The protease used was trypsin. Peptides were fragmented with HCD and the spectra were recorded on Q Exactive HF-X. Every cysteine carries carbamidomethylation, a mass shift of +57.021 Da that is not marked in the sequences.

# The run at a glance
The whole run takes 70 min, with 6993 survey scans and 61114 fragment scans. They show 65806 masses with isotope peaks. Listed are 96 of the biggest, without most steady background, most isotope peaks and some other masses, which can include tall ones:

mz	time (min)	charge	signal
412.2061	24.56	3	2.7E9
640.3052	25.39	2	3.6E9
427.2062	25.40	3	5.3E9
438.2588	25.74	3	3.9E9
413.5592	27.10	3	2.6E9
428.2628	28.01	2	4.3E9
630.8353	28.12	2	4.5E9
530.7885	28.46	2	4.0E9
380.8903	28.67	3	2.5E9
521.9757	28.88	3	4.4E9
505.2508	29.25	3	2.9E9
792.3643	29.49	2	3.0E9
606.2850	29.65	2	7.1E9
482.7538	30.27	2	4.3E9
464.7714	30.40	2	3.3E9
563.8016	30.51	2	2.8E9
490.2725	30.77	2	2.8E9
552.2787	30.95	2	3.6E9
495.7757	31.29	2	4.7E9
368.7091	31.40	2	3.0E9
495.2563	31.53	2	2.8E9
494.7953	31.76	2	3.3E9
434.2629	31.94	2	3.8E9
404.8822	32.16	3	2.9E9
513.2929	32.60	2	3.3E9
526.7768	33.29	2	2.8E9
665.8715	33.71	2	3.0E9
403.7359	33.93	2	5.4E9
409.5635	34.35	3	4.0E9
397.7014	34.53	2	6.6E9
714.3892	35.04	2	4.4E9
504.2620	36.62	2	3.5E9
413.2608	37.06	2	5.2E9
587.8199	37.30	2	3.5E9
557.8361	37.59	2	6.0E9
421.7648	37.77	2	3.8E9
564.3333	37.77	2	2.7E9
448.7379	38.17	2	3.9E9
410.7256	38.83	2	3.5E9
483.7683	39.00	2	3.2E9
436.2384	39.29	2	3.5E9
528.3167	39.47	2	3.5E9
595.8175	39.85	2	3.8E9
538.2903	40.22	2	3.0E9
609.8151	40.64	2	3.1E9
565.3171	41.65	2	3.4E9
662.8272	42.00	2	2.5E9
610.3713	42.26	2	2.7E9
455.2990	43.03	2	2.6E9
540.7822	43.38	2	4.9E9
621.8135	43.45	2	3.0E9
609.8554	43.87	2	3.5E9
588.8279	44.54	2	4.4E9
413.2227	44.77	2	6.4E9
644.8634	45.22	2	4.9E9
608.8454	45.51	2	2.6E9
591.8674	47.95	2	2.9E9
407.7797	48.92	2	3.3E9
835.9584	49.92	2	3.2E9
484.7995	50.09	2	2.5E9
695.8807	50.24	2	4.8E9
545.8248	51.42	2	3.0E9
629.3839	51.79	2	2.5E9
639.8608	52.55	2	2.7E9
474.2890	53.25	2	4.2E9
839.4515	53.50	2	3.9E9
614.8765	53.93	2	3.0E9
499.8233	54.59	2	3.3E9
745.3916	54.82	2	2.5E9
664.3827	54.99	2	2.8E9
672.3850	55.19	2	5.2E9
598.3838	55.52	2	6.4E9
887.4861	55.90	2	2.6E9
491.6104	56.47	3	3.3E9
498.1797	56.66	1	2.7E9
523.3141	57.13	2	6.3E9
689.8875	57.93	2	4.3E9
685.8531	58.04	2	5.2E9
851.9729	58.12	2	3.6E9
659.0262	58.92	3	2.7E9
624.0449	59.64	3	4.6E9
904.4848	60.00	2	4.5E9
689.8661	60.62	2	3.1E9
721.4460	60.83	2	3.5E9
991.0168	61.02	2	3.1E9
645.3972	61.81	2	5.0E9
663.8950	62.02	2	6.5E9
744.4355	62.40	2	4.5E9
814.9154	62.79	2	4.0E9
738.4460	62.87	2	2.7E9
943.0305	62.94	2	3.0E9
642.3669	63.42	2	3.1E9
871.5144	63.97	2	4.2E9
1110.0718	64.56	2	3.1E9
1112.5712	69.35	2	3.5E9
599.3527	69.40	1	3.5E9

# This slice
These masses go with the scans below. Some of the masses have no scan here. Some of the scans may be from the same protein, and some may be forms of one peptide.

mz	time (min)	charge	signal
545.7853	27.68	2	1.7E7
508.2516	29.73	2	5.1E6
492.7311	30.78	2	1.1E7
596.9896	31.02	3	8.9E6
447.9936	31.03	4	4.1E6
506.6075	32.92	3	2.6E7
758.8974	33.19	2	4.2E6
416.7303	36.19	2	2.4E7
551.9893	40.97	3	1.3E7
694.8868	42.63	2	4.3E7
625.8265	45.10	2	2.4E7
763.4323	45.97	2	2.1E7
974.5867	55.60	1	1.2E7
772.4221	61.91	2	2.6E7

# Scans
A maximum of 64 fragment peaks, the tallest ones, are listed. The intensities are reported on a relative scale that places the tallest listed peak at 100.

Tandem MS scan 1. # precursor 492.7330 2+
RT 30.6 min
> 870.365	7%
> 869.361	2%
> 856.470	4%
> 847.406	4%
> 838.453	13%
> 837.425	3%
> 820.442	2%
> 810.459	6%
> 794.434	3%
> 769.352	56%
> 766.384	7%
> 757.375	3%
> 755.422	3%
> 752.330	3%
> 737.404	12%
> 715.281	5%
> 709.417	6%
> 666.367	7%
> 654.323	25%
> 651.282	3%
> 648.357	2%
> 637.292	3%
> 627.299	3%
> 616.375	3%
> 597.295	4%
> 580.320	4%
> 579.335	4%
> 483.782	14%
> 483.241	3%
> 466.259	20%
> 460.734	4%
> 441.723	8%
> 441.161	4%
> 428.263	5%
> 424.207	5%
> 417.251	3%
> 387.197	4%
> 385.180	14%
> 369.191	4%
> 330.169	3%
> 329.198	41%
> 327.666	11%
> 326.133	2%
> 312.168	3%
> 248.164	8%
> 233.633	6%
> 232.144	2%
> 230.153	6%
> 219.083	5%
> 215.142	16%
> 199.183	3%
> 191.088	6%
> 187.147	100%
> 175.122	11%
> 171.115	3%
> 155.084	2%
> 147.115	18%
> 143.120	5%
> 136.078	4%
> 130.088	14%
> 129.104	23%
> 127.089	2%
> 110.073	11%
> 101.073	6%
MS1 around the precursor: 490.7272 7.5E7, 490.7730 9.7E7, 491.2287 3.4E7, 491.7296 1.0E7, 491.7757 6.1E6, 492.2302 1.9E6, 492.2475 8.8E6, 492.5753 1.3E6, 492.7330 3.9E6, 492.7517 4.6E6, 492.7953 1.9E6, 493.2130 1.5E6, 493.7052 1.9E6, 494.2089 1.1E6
Peak assignments:
- 175.122: y1 +R
- 417.251: y3 +LE
- 580.320: y4 +Y
- 766.384: y6 +GE
- 837.425: y7 +A
- 219.083: b2 +M(ox)A
- 155.084: b2-CH4SO
- 191.088: a2
- 460.734: p-CH4SO++
- 136.078: immonium Y
Call: M(ox)AGEYLER (prob. 90%)
Protein: D-ribose ABC transporter substrate-binding protein (MX635_05405, A0AAW8RDV5)

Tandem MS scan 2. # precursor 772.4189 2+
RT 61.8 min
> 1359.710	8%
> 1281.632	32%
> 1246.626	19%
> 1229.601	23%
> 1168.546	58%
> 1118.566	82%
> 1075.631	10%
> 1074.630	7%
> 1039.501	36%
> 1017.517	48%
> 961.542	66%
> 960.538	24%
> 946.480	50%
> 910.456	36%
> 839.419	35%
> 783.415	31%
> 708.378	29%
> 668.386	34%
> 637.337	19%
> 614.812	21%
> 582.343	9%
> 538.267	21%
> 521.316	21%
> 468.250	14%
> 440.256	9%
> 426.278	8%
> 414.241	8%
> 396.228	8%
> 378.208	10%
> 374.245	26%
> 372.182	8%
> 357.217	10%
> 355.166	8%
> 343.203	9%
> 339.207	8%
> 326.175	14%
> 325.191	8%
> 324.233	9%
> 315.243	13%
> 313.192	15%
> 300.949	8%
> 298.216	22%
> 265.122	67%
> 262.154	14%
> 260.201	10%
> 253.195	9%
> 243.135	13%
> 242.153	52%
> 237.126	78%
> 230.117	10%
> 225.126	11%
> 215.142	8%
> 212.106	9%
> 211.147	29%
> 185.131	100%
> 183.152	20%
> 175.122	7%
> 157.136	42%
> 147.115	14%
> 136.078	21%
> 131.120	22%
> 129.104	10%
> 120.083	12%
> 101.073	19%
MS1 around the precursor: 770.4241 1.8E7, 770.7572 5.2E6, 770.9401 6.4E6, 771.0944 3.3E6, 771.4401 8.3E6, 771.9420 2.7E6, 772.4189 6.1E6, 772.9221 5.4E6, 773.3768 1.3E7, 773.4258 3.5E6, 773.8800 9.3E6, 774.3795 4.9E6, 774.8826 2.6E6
Peak assignments:
- 147.115: y1 +K
- 260.201: y2 +L
- 374.245: y3 +N
- 521.316: y4 +F
- 668.386: y5 +F
- 783.415: y6 +D
- 946.480: y7 +Y
- 1017.517: y8 +A
- 1118.566: y9 +T
- 1246.626: y10 +Q
- 1359.710: y11 +L
- 185.131: b2 +LA
- 298.216: b3 +L
- 426.278: b4 +Q
- 129.104: y1-H2O
- 357.217: y3-NH3
- 1229.601: y10-NH3
- 614.812: y10-H2O++
- 157.136: a2
- 313.192: internal ALQ
- 325.191: internal LQT-H2O
- 343.203: internal LQT
- 414.241: internal ALQT
- 101.073: immonium Q
- 120.083: immonium F
- 136.078: immonium Y
Call: LALQTAYDFFNLK (prob. 90%)
Protein: D-ribose ABC transporter substrate-binding protein (MX635_05405, A0AAW8RDV5)
Further peaks fit a co-eluting peptide: TYIEEAMAVFESR [z=2] - y1 175.122, y2 262.154, b2 265.122, b3 378.208, y4 538.267, y5 637.337, y6 708.378, y7 839.419, y8 910.456, y9 1039.501, y10 1168.546, y11 1281.632

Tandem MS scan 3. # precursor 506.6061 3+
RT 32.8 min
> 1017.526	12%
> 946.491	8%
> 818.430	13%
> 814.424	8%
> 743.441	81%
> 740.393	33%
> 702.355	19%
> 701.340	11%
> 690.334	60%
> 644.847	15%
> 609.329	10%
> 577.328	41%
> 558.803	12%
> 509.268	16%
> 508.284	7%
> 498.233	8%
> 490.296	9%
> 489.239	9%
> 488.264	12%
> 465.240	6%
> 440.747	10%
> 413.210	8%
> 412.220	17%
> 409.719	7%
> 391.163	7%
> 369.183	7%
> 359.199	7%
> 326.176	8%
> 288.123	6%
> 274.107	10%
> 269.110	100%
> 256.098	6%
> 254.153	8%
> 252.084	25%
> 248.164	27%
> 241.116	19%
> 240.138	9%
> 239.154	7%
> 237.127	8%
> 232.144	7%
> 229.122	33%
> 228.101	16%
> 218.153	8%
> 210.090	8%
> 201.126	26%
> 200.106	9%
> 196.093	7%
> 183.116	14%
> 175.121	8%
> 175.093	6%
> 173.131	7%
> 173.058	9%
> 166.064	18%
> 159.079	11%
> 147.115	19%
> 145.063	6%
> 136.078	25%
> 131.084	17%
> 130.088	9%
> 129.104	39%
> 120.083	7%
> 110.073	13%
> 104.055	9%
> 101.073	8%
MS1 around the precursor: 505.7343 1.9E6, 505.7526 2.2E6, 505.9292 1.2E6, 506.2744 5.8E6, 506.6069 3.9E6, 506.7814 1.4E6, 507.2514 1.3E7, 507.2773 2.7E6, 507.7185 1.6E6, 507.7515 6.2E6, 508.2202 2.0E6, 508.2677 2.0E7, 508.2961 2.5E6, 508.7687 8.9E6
Peak assignments:
- 175.121: y1 +R
- 232.144: y2 +G
- 690.334: y6
- 818.430: y7 +K
- 409.719: y7++
- 946.491: y8 +Q
- 1017.526: y9 +A
- 509.268: y9++
- 558.803: y10++ +V
- 609.329: y11++ +T
- 644.847: y12++ +A
- 702.355: y13++ +D
- 229.122: b2 +LD
- 465.240: y8-NH3++
- 201.126: a2
- 288.123: internal DAT
- 101.073: immonium Q
- 104.055: immonium M
Call: LDATVAQKPTEMGR as its M+1 isotope (prob. 99%)
Protein: D-ribose ABC transporter substrate-binding protein (MX635_05405, A0AAW8RDV5)

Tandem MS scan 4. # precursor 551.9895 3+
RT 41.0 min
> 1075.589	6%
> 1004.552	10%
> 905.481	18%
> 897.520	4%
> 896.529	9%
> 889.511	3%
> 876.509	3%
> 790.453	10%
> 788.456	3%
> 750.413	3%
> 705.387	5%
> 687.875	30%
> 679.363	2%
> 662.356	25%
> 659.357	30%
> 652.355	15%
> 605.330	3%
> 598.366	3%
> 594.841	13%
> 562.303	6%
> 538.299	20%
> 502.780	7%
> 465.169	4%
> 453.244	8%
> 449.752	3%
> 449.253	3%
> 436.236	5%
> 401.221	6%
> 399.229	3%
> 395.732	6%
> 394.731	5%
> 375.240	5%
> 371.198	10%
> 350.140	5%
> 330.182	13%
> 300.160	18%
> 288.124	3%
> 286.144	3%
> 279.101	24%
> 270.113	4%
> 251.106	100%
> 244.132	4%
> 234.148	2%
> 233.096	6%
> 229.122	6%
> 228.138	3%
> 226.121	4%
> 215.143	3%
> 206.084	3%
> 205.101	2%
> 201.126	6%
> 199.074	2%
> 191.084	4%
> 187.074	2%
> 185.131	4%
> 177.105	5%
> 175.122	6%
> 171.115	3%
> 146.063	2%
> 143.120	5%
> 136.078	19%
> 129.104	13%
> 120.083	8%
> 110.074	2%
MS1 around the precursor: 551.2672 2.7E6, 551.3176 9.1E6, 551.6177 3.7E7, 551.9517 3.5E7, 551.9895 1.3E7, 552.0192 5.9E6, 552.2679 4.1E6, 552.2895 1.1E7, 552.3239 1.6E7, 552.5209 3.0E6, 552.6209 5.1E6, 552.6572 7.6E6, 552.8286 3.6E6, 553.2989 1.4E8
Peak assignments:
- 175.122: y1 +R
- 562.303: y6
- 659.357: y7 +P
- 330.182: y7++
- 598.366: b6
- 896.529: b9 +LQG
Call: KALVGELQGVPGASATR (prob. 90%)
Protein: D-ribose ABC transporter substrate-binding protein (MX635_05405, A0AAW8RDV5)
Further peaks fit a co-eluting peptide: DYADIAVDKGTEISR [z=3] - b2 279.101, b3 350.140, y3 375.240, b4 465.169, y5 605.330, y6 662.356, y7 790.453, y8 905.481, y9 1004.552, y10 1075.589

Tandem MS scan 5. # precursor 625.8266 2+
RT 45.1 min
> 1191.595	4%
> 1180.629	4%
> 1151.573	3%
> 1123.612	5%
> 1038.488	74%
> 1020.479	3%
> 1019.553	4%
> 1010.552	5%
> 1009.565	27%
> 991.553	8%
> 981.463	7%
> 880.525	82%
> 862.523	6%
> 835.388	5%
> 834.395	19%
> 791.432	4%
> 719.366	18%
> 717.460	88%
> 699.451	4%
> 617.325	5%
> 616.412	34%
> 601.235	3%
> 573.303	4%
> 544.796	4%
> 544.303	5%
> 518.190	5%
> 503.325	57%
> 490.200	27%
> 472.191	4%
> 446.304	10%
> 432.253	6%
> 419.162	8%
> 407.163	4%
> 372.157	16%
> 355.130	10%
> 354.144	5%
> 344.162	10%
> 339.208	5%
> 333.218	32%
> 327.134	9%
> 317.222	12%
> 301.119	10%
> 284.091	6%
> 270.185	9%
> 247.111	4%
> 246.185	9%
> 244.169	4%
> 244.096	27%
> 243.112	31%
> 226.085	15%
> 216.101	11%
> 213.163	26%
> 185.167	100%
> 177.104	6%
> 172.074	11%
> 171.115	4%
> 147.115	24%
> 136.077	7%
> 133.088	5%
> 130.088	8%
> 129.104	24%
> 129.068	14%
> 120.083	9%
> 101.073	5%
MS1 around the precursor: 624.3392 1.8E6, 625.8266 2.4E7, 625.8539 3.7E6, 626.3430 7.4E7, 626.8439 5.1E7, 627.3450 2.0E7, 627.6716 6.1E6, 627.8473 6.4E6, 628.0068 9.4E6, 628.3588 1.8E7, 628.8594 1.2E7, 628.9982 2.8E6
Peak assignments:
- 147.115: y1 +K
- 317.222: y3 +GL
- 432.253: y4 +D
- 719.366: y7 +GTE
- 834.395: y8 +D
- 981.463: y9 +F
- 1038.488: y10 +G
- 1151.573: y11 +I
- 213.163: b2 +VI
- 270.185: b3 +G
- 129.104: y1-H2O
- 130.088: y1-NH3
- 1020.479: y10-H2O
- 185.167: a2
- 120.083: immonium F
Call: VIGFDGTEDGLK (prob. 99%)
Protein: D-ribose ABC transporter substrate-binding protein (MX635_05405, A0AAW8RDV5)

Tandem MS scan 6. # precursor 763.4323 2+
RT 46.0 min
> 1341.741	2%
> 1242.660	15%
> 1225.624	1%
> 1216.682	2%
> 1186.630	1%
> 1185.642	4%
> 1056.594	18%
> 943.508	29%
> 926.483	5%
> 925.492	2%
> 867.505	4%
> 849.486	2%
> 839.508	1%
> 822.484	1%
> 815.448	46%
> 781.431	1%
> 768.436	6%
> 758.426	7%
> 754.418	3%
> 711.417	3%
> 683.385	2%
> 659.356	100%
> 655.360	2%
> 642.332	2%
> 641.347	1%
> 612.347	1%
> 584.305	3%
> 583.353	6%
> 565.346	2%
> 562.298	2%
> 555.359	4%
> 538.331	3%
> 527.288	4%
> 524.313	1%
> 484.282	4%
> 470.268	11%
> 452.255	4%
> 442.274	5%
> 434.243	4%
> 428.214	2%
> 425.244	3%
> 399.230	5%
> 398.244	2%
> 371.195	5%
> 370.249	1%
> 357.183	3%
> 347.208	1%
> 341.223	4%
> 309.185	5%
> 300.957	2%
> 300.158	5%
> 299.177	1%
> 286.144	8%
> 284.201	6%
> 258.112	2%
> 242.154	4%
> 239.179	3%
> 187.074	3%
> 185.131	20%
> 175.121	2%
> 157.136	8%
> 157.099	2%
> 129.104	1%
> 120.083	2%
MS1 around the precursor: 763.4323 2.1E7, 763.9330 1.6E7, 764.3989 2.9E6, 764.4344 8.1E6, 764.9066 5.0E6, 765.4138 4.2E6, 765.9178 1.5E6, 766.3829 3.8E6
Against scan 4, the neutral mass is about 128.10 Da lighter. Recurring here: scan 4's y1, y6 and y7. Shifted by that mass: that scan's b6 to 470.268 (b5 here), b9 to 768.436 (b8 here).
Peak assignments:
- 175.121: y1 +R
- 347.208: y3 +AT
- 434.243: y4 +S
- 562.298: y6 +GA
- 659.356: y7 +P
- 758.426: y8 +V
- 815.448: y9 +G
- 943.508: y10 +Q
- 1056.594: y11 +L
- 1185.642: y12 +E
- 1242.660: y13 +G
- 1341.741: y14 +V
- 185.131: b2 +AL
- 284.201: b3 +V
- 341.223: b4 +G
- 470.268: b5 +E
- 583.353: b6 +L
- 711.417: b7 +Q
- 768.436: b8 +G
- 867.505: b9 +V
- 641.347: y7-H2O
- 642.332: y7-NH3
- 925.492: y10-H2O
- 926.483: y10-NH3
- 1225.624: y13-NH3
- 452.255: b5-H2O
- 565.346: b6-H2O
- 157.136: a2
- 442.274: a5
- 555.359: a6
- 839.508: a9
- 754.418: p-H2O++
- 129.104: internal VG-CO
- 157.099: internal VG
- 187.074: internal GE
- 242.154: internal LQ
- 286.144: internal VGE
- 299.177: internal LQG
- 300.158: internal GEL
- 371.195: internal ELQ
- 398.244: internal LQGV
- 399.230: internal LVGE
Call: ALVGELQGVPGASATR (prob. 99%)
Protein: D-ribose ABC transporter substrate-binding protein (MX635_05405, A0AAW8RDV5)

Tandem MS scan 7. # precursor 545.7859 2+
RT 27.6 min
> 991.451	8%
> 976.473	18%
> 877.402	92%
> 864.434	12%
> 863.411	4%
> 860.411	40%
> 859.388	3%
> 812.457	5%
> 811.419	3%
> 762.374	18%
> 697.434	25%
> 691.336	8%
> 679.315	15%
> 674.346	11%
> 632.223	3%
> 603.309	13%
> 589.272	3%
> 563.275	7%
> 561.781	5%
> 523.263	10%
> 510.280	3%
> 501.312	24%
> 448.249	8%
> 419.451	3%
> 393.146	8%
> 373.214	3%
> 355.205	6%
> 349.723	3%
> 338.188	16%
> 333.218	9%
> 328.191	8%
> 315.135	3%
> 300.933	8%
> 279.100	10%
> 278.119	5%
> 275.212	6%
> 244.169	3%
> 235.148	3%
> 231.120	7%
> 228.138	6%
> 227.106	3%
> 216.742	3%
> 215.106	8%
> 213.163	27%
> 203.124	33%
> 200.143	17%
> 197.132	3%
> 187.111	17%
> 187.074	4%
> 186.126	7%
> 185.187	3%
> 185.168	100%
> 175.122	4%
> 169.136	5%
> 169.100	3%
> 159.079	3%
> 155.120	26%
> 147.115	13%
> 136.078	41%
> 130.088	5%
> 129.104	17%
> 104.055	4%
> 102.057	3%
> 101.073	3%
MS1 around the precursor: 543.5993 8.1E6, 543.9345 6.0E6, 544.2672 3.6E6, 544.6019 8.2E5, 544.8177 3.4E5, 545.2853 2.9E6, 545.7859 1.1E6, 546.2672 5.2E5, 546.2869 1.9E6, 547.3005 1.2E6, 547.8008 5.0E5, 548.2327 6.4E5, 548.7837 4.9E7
Peak assignments:
- 147.115: y1 +K
- 333.218: y3 +SV
- 448.249: y4 +D
- 563.275: y5 +D
- 691.336: y6 +Q
- 762.374: y7 +A
- 877.402: y8 +D
- 976.473: y9 +V
- 213.163: b2 +IV
- 328.191: b3 +D
- 129.104: y1-H2O
- 130.088: y1-NH3
- 859.388: y8-H2O
- 185.168: a2
- 315.135: internal DAQ
- 101.073: immonium Q
Call: IVDAQDDSVK as its M+1 isotope (prob. 99%)
Protein: D-ribose ABC transporter substrate-binding protein (MX635_05405, A0AAW8RDV5)

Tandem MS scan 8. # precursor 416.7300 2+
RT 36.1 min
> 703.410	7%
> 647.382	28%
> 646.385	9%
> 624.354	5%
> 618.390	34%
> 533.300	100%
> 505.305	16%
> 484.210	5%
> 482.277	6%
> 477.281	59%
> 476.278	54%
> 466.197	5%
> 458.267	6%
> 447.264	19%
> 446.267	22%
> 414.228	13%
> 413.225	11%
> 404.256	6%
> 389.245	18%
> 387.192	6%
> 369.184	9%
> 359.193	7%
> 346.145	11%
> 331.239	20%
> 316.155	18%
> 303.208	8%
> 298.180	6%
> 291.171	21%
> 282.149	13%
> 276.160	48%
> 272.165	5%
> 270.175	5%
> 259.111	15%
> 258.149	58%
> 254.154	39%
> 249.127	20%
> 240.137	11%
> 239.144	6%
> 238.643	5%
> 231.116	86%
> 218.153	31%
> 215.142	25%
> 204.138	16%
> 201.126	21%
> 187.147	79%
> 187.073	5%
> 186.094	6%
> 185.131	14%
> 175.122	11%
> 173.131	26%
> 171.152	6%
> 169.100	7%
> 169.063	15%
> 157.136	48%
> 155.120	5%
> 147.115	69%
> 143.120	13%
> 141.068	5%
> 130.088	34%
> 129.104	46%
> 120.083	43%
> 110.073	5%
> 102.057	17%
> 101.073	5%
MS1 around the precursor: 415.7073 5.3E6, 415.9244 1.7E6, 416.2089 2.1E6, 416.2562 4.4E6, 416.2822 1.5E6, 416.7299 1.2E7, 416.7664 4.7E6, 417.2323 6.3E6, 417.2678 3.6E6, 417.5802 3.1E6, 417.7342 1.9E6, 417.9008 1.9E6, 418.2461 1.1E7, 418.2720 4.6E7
Peak assignments:
- 147.115: y1 +K
- 218.153: y2 +A
- 331.239: y3 +L
- 446.267: y4 +D
- 533.300: y5 +S
- 646.385: y6 +I
- 703.410: y7 +G
- 187.073: b2 +EG
- 387.192: b4 +IS
- 129.104: y1-H2O
- 130.088: y1-NH3
- 201.126: y2-NH3
- 258.149: y5-H2O++
- 169.063: b2-H2O
- 282.149: b3-H2O
- 369.184: b4-H2O
- 484.210: b5-H2O
- 102.057: a1
- 272.165: a3
- 316.155: internal ISD
Call: EGISDLAK (prob. 99%)
Protein: D-ribose ABC transporter substrate-binding protein (MX635_05405, A0AAW8RDV5)
Further peaks fit a co-eluting peptide: TLITTVGK [z=2] - y2 204.138, b2 215.142, y3 303.208, y4 404.256, y5 505.305, y6 618.390

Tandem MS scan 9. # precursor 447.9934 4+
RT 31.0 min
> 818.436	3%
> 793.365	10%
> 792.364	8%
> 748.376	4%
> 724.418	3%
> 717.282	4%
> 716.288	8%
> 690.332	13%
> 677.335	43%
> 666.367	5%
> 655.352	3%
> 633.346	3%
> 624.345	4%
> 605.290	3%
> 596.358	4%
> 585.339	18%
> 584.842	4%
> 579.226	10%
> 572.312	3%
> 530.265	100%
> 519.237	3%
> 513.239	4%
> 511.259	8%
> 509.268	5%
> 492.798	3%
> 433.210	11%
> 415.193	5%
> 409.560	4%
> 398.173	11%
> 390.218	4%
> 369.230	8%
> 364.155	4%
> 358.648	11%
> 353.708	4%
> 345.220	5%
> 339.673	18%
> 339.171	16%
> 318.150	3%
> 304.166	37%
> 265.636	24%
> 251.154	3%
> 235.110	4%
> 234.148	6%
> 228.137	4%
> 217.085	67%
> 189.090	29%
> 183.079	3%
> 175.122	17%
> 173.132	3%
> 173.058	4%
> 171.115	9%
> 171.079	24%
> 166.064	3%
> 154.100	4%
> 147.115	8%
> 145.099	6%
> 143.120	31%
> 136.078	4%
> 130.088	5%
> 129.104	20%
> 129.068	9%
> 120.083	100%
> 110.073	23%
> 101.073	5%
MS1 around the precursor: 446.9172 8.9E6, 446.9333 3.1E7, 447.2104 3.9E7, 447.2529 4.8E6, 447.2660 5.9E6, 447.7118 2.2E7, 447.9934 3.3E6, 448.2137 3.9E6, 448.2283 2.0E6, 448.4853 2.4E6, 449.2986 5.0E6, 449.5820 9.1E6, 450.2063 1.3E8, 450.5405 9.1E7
Peak assignments:
- 175.122: y1 +R
- 690.332: y6
- 509.268: y9++ +AQK
- 572.312: b6
- 655.352: b7-H2O
Call: SGKLDATVAQKPTEMGR (prob. 90%)
Protein: D-ribose ABC transporter substrate-binding protein (MX635_05405, A0AAW8RDV5)

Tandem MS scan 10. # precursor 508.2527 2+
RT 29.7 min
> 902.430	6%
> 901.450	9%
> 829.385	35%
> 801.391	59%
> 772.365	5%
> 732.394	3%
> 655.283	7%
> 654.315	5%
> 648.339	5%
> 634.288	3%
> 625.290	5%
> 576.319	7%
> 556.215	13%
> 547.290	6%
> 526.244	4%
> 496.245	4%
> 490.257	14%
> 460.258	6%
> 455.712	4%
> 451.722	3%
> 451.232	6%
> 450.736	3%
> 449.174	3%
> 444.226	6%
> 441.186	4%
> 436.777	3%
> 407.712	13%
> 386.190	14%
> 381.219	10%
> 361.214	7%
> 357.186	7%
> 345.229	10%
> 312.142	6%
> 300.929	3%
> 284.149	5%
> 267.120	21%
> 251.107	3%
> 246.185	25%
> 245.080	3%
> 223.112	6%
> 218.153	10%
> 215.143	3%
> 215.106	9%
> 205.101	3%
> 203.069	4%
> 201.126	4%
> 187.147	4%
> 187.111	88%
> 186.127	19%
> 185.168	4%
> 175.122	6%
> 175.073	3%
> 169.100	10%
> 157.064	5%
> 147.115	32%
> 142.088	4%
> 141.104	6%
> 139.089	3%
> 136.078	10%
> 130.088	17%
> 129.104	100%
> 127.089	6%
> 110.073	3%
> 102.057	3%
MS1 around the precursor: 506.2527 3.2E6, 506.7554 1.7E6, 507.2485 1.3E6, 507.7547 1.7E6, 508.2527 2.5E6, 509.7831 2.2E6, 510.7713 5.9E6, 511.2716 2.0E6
Peak assignments:
- 147.115: y1 +K
- 218.153: y2 +A
- 381.219: y3 +Y
- 496.245: y4 +D
- 625.290: y5 +E
- 772.365: y6 +F
- 829.385: y7 +G
- 186.127: b2 +GK
- 634.288: b6
- 129.104: y1-H2O
- 130.088: y1-NH3
- 201.126: y2-NH3
- 169.100: b2-NH3
- 449.174: internal GFED
- 102.057: immonium E
- 136.078: immonium Y
Call: GKGFEDYAK as its M+1 isotope (prob. 90%)
Protein: D-ribose ABC transporter substrate-binding protein (MX635_05405, A0AAW8RDV5)

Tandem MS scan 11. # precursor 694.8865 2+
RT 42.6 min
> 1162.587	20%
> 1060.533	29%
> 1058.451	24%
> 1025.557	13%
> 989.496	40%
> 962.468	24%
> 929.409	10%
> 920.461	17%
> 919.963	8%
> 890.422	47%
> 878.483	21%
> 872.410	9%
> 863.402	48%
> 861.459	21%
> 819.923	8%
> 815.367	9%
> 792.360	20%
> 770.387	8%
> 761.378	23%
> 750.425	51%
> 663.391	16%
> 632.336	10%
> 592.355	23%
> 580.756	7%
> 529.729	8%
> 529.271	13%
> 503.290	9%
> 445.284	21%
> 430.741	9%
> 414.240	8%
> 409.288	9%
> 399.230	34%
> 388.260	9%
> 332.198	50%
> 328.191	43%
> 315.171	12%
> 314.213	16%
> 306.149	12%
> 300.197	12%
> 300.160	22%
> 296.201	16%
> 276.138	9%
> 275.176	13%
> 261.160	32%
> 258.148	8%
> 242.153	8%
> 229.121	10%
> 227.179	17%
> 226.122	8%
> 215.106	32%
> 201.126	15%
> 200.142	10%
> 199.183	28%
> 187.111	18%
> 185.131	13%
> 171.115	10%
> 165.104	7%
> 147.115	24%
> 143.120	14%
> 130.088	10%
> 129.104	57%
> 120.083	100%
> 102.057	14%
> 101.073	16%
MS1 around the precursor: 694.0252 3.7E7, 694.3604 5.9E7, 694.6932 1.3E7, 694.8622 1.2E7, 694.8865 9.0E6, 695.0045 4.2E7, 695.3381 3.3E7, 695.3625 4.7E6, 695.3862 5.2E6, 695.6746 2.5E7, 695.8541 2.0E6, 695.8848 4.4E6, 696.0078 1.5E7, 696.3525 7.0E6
Peak assignments:
- 147.115: y1 +K
- 261.160: y3 +GG
- 792.360: y8
- 863.402: y9 +A
- 962.468: y10 +V
- 1162.587: y12 +SL
- 227.179: b2 +LL
- 314.213: b3 +S
- 129.104: y1-H2O
- 130.088: y1-NH3
- 187.111: y2-NH3
- 529.271: y11-H2O++
- 296.201: b3-H2O
- 409.288: b4-H2O
- 199.183: a2
- 258.148: internal VAS
- 300.197: internal SLV
- 102.057: immonium E
Call: LLSLVASNNSEGGK (prob. 90%)
Protein: D-ribose ABC transporter substrate-binding protein (MX635_05405, A0AAW8RDV5)

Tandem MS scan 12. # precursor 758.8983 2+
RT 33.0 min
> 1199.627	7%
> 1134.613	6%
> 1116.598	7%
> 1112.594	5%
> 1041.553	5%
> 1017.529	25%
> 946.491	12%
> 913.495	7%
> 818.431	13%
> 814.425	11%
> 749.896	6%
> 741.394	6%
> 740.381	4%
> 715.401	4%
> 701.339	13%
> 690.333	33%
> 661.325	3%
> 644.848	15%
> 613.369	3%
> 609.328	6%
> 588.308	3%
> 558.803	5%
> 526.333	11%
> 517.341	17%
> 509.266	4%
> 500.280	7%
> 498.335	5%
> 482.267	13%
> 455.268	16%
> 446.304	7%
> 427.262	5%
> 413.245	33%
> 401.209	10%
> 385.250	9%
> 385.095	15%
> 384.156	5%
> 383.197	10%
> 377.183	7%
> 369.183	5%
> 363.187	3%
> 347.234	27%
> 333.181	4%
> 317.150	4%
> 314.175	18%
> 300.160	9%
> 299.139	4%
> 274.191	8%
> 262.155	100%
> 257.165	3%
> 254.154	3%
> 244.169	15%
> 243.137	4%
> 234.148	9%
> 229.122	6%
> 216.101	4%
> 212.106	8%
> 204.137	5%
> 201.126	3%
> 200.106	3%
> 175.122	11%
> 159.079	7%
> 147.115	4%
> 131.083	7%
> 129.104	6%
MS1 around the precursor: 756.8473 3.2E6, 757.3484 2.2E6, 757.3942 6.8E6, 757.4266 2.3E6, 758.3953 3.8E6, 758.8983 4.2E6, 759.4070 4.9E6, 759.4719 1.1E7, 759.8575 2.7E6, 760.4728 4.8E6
Against scan 9, the neutral mass is about 272.16 Da lighter. The peaks in common include scan 9's y1, y6 and y9++.
Peak assignments:
- 175.122: y1 +R
- 363.187: y3 +MG
- 690.333: y6 +PTE
- 818.431: y7 +K
- 946.491: y8 +Q
- 1017.529: y9 +A
- 509.266: y9++
- 1116.598: y10 +V
- 558.803: y10++
- 609.328: y11++ +T
- 644.848: y12++ +A
- 229.122: b2 +LD
- 300.160: b3 +A
- 401.209: b4 +T
- 500.280: b5 +V
- 1199.627: y11-H2O
- 383.197: b4-H2O
- 482.267: b5-H2O
- 201.126: a2
- 749.896: p-H2O++
- 455.268: internal QKPT
Call: LDATVAQKPTEMGR (prob. 90%)
Protein: D-ribose ABC transporter substrate-binding protein (MX635_05405, A0AAW8RDV5)

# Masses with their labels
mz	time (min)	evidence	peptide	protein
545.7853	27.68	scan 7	IVDAQDDSVK as its M+1 isotope	D-ribose ABC transporter substrate-binding protein (A0AAW8RDV5)
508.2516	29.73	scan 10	GKGFEDYAK as its M+1 isotope	D-ribose ABC transporter substrate-binding protein (A0AAW8RDV5)
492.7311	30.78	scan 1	M(ox)AGEYLER	D-ribose ABC transporter substrate-binding protein (A0AAW8RDV5)
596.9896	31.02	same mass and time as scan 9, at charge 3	SGKLDATVAQKPTEMGR	D-ribose ABC transporter substrate-binding protein (A0AAW8RDV5)
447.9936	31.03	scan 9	SGKLDATVAQKPTEMGR	D-ribose ABC transporter substrate-binding protein (A0AAW8RDV5)
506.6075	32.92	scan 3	LDATVAQKPTEMGR as its M+1 isotope	D-ribose ABC transporter substrate-binding protein (A0AAW8RDV5)
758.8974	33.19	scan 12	LDATVAQKPTEMGR	D-ribose ABC transporter substrate-binding protein (A0AAW8RDV5)
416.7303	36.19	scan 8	EGISDLAK	D-ribose ABC transporter substrate-binding protein (A0AAW8RDV5)
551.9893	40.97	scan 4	KALVGELQGVPGASATR	D-ribose ABC transporter substrate-binding protein (A0AAW8RDV5)
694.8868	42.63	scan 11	LLSLVASNNSEGGK	D-ribose ABC transporter substrate-binding protein (A0AAW8RDV5)
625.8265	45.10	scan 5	VIGFDGTEDGLK	D-ribose ABC transporter substrate-binding protein (A0AAW8RDV5)
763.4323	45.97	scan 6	ALVGELQGVPGASATR	D-ribose ABC transporter substrate-binding protein (A0AAW8RDV5)
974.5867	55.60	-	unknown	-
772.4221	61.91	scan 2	LALQTAYDFFNLK	D-ribose ABC transporter substrate-binding protein (A0AAW8RDV5)

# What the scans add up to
- Scans 1, 2, 3, 4, 5, 6, 7, 8, 9, 10, 11 and 12: 11 peptides of D-ribose ABC transporter substrate-binding protein (MX635_05405, A0AAW8RDV5). These scans cover residues 60-67, 75-84, 136-157, 162-178, 181-189, 249-260 and 264-293 of its 310 residues.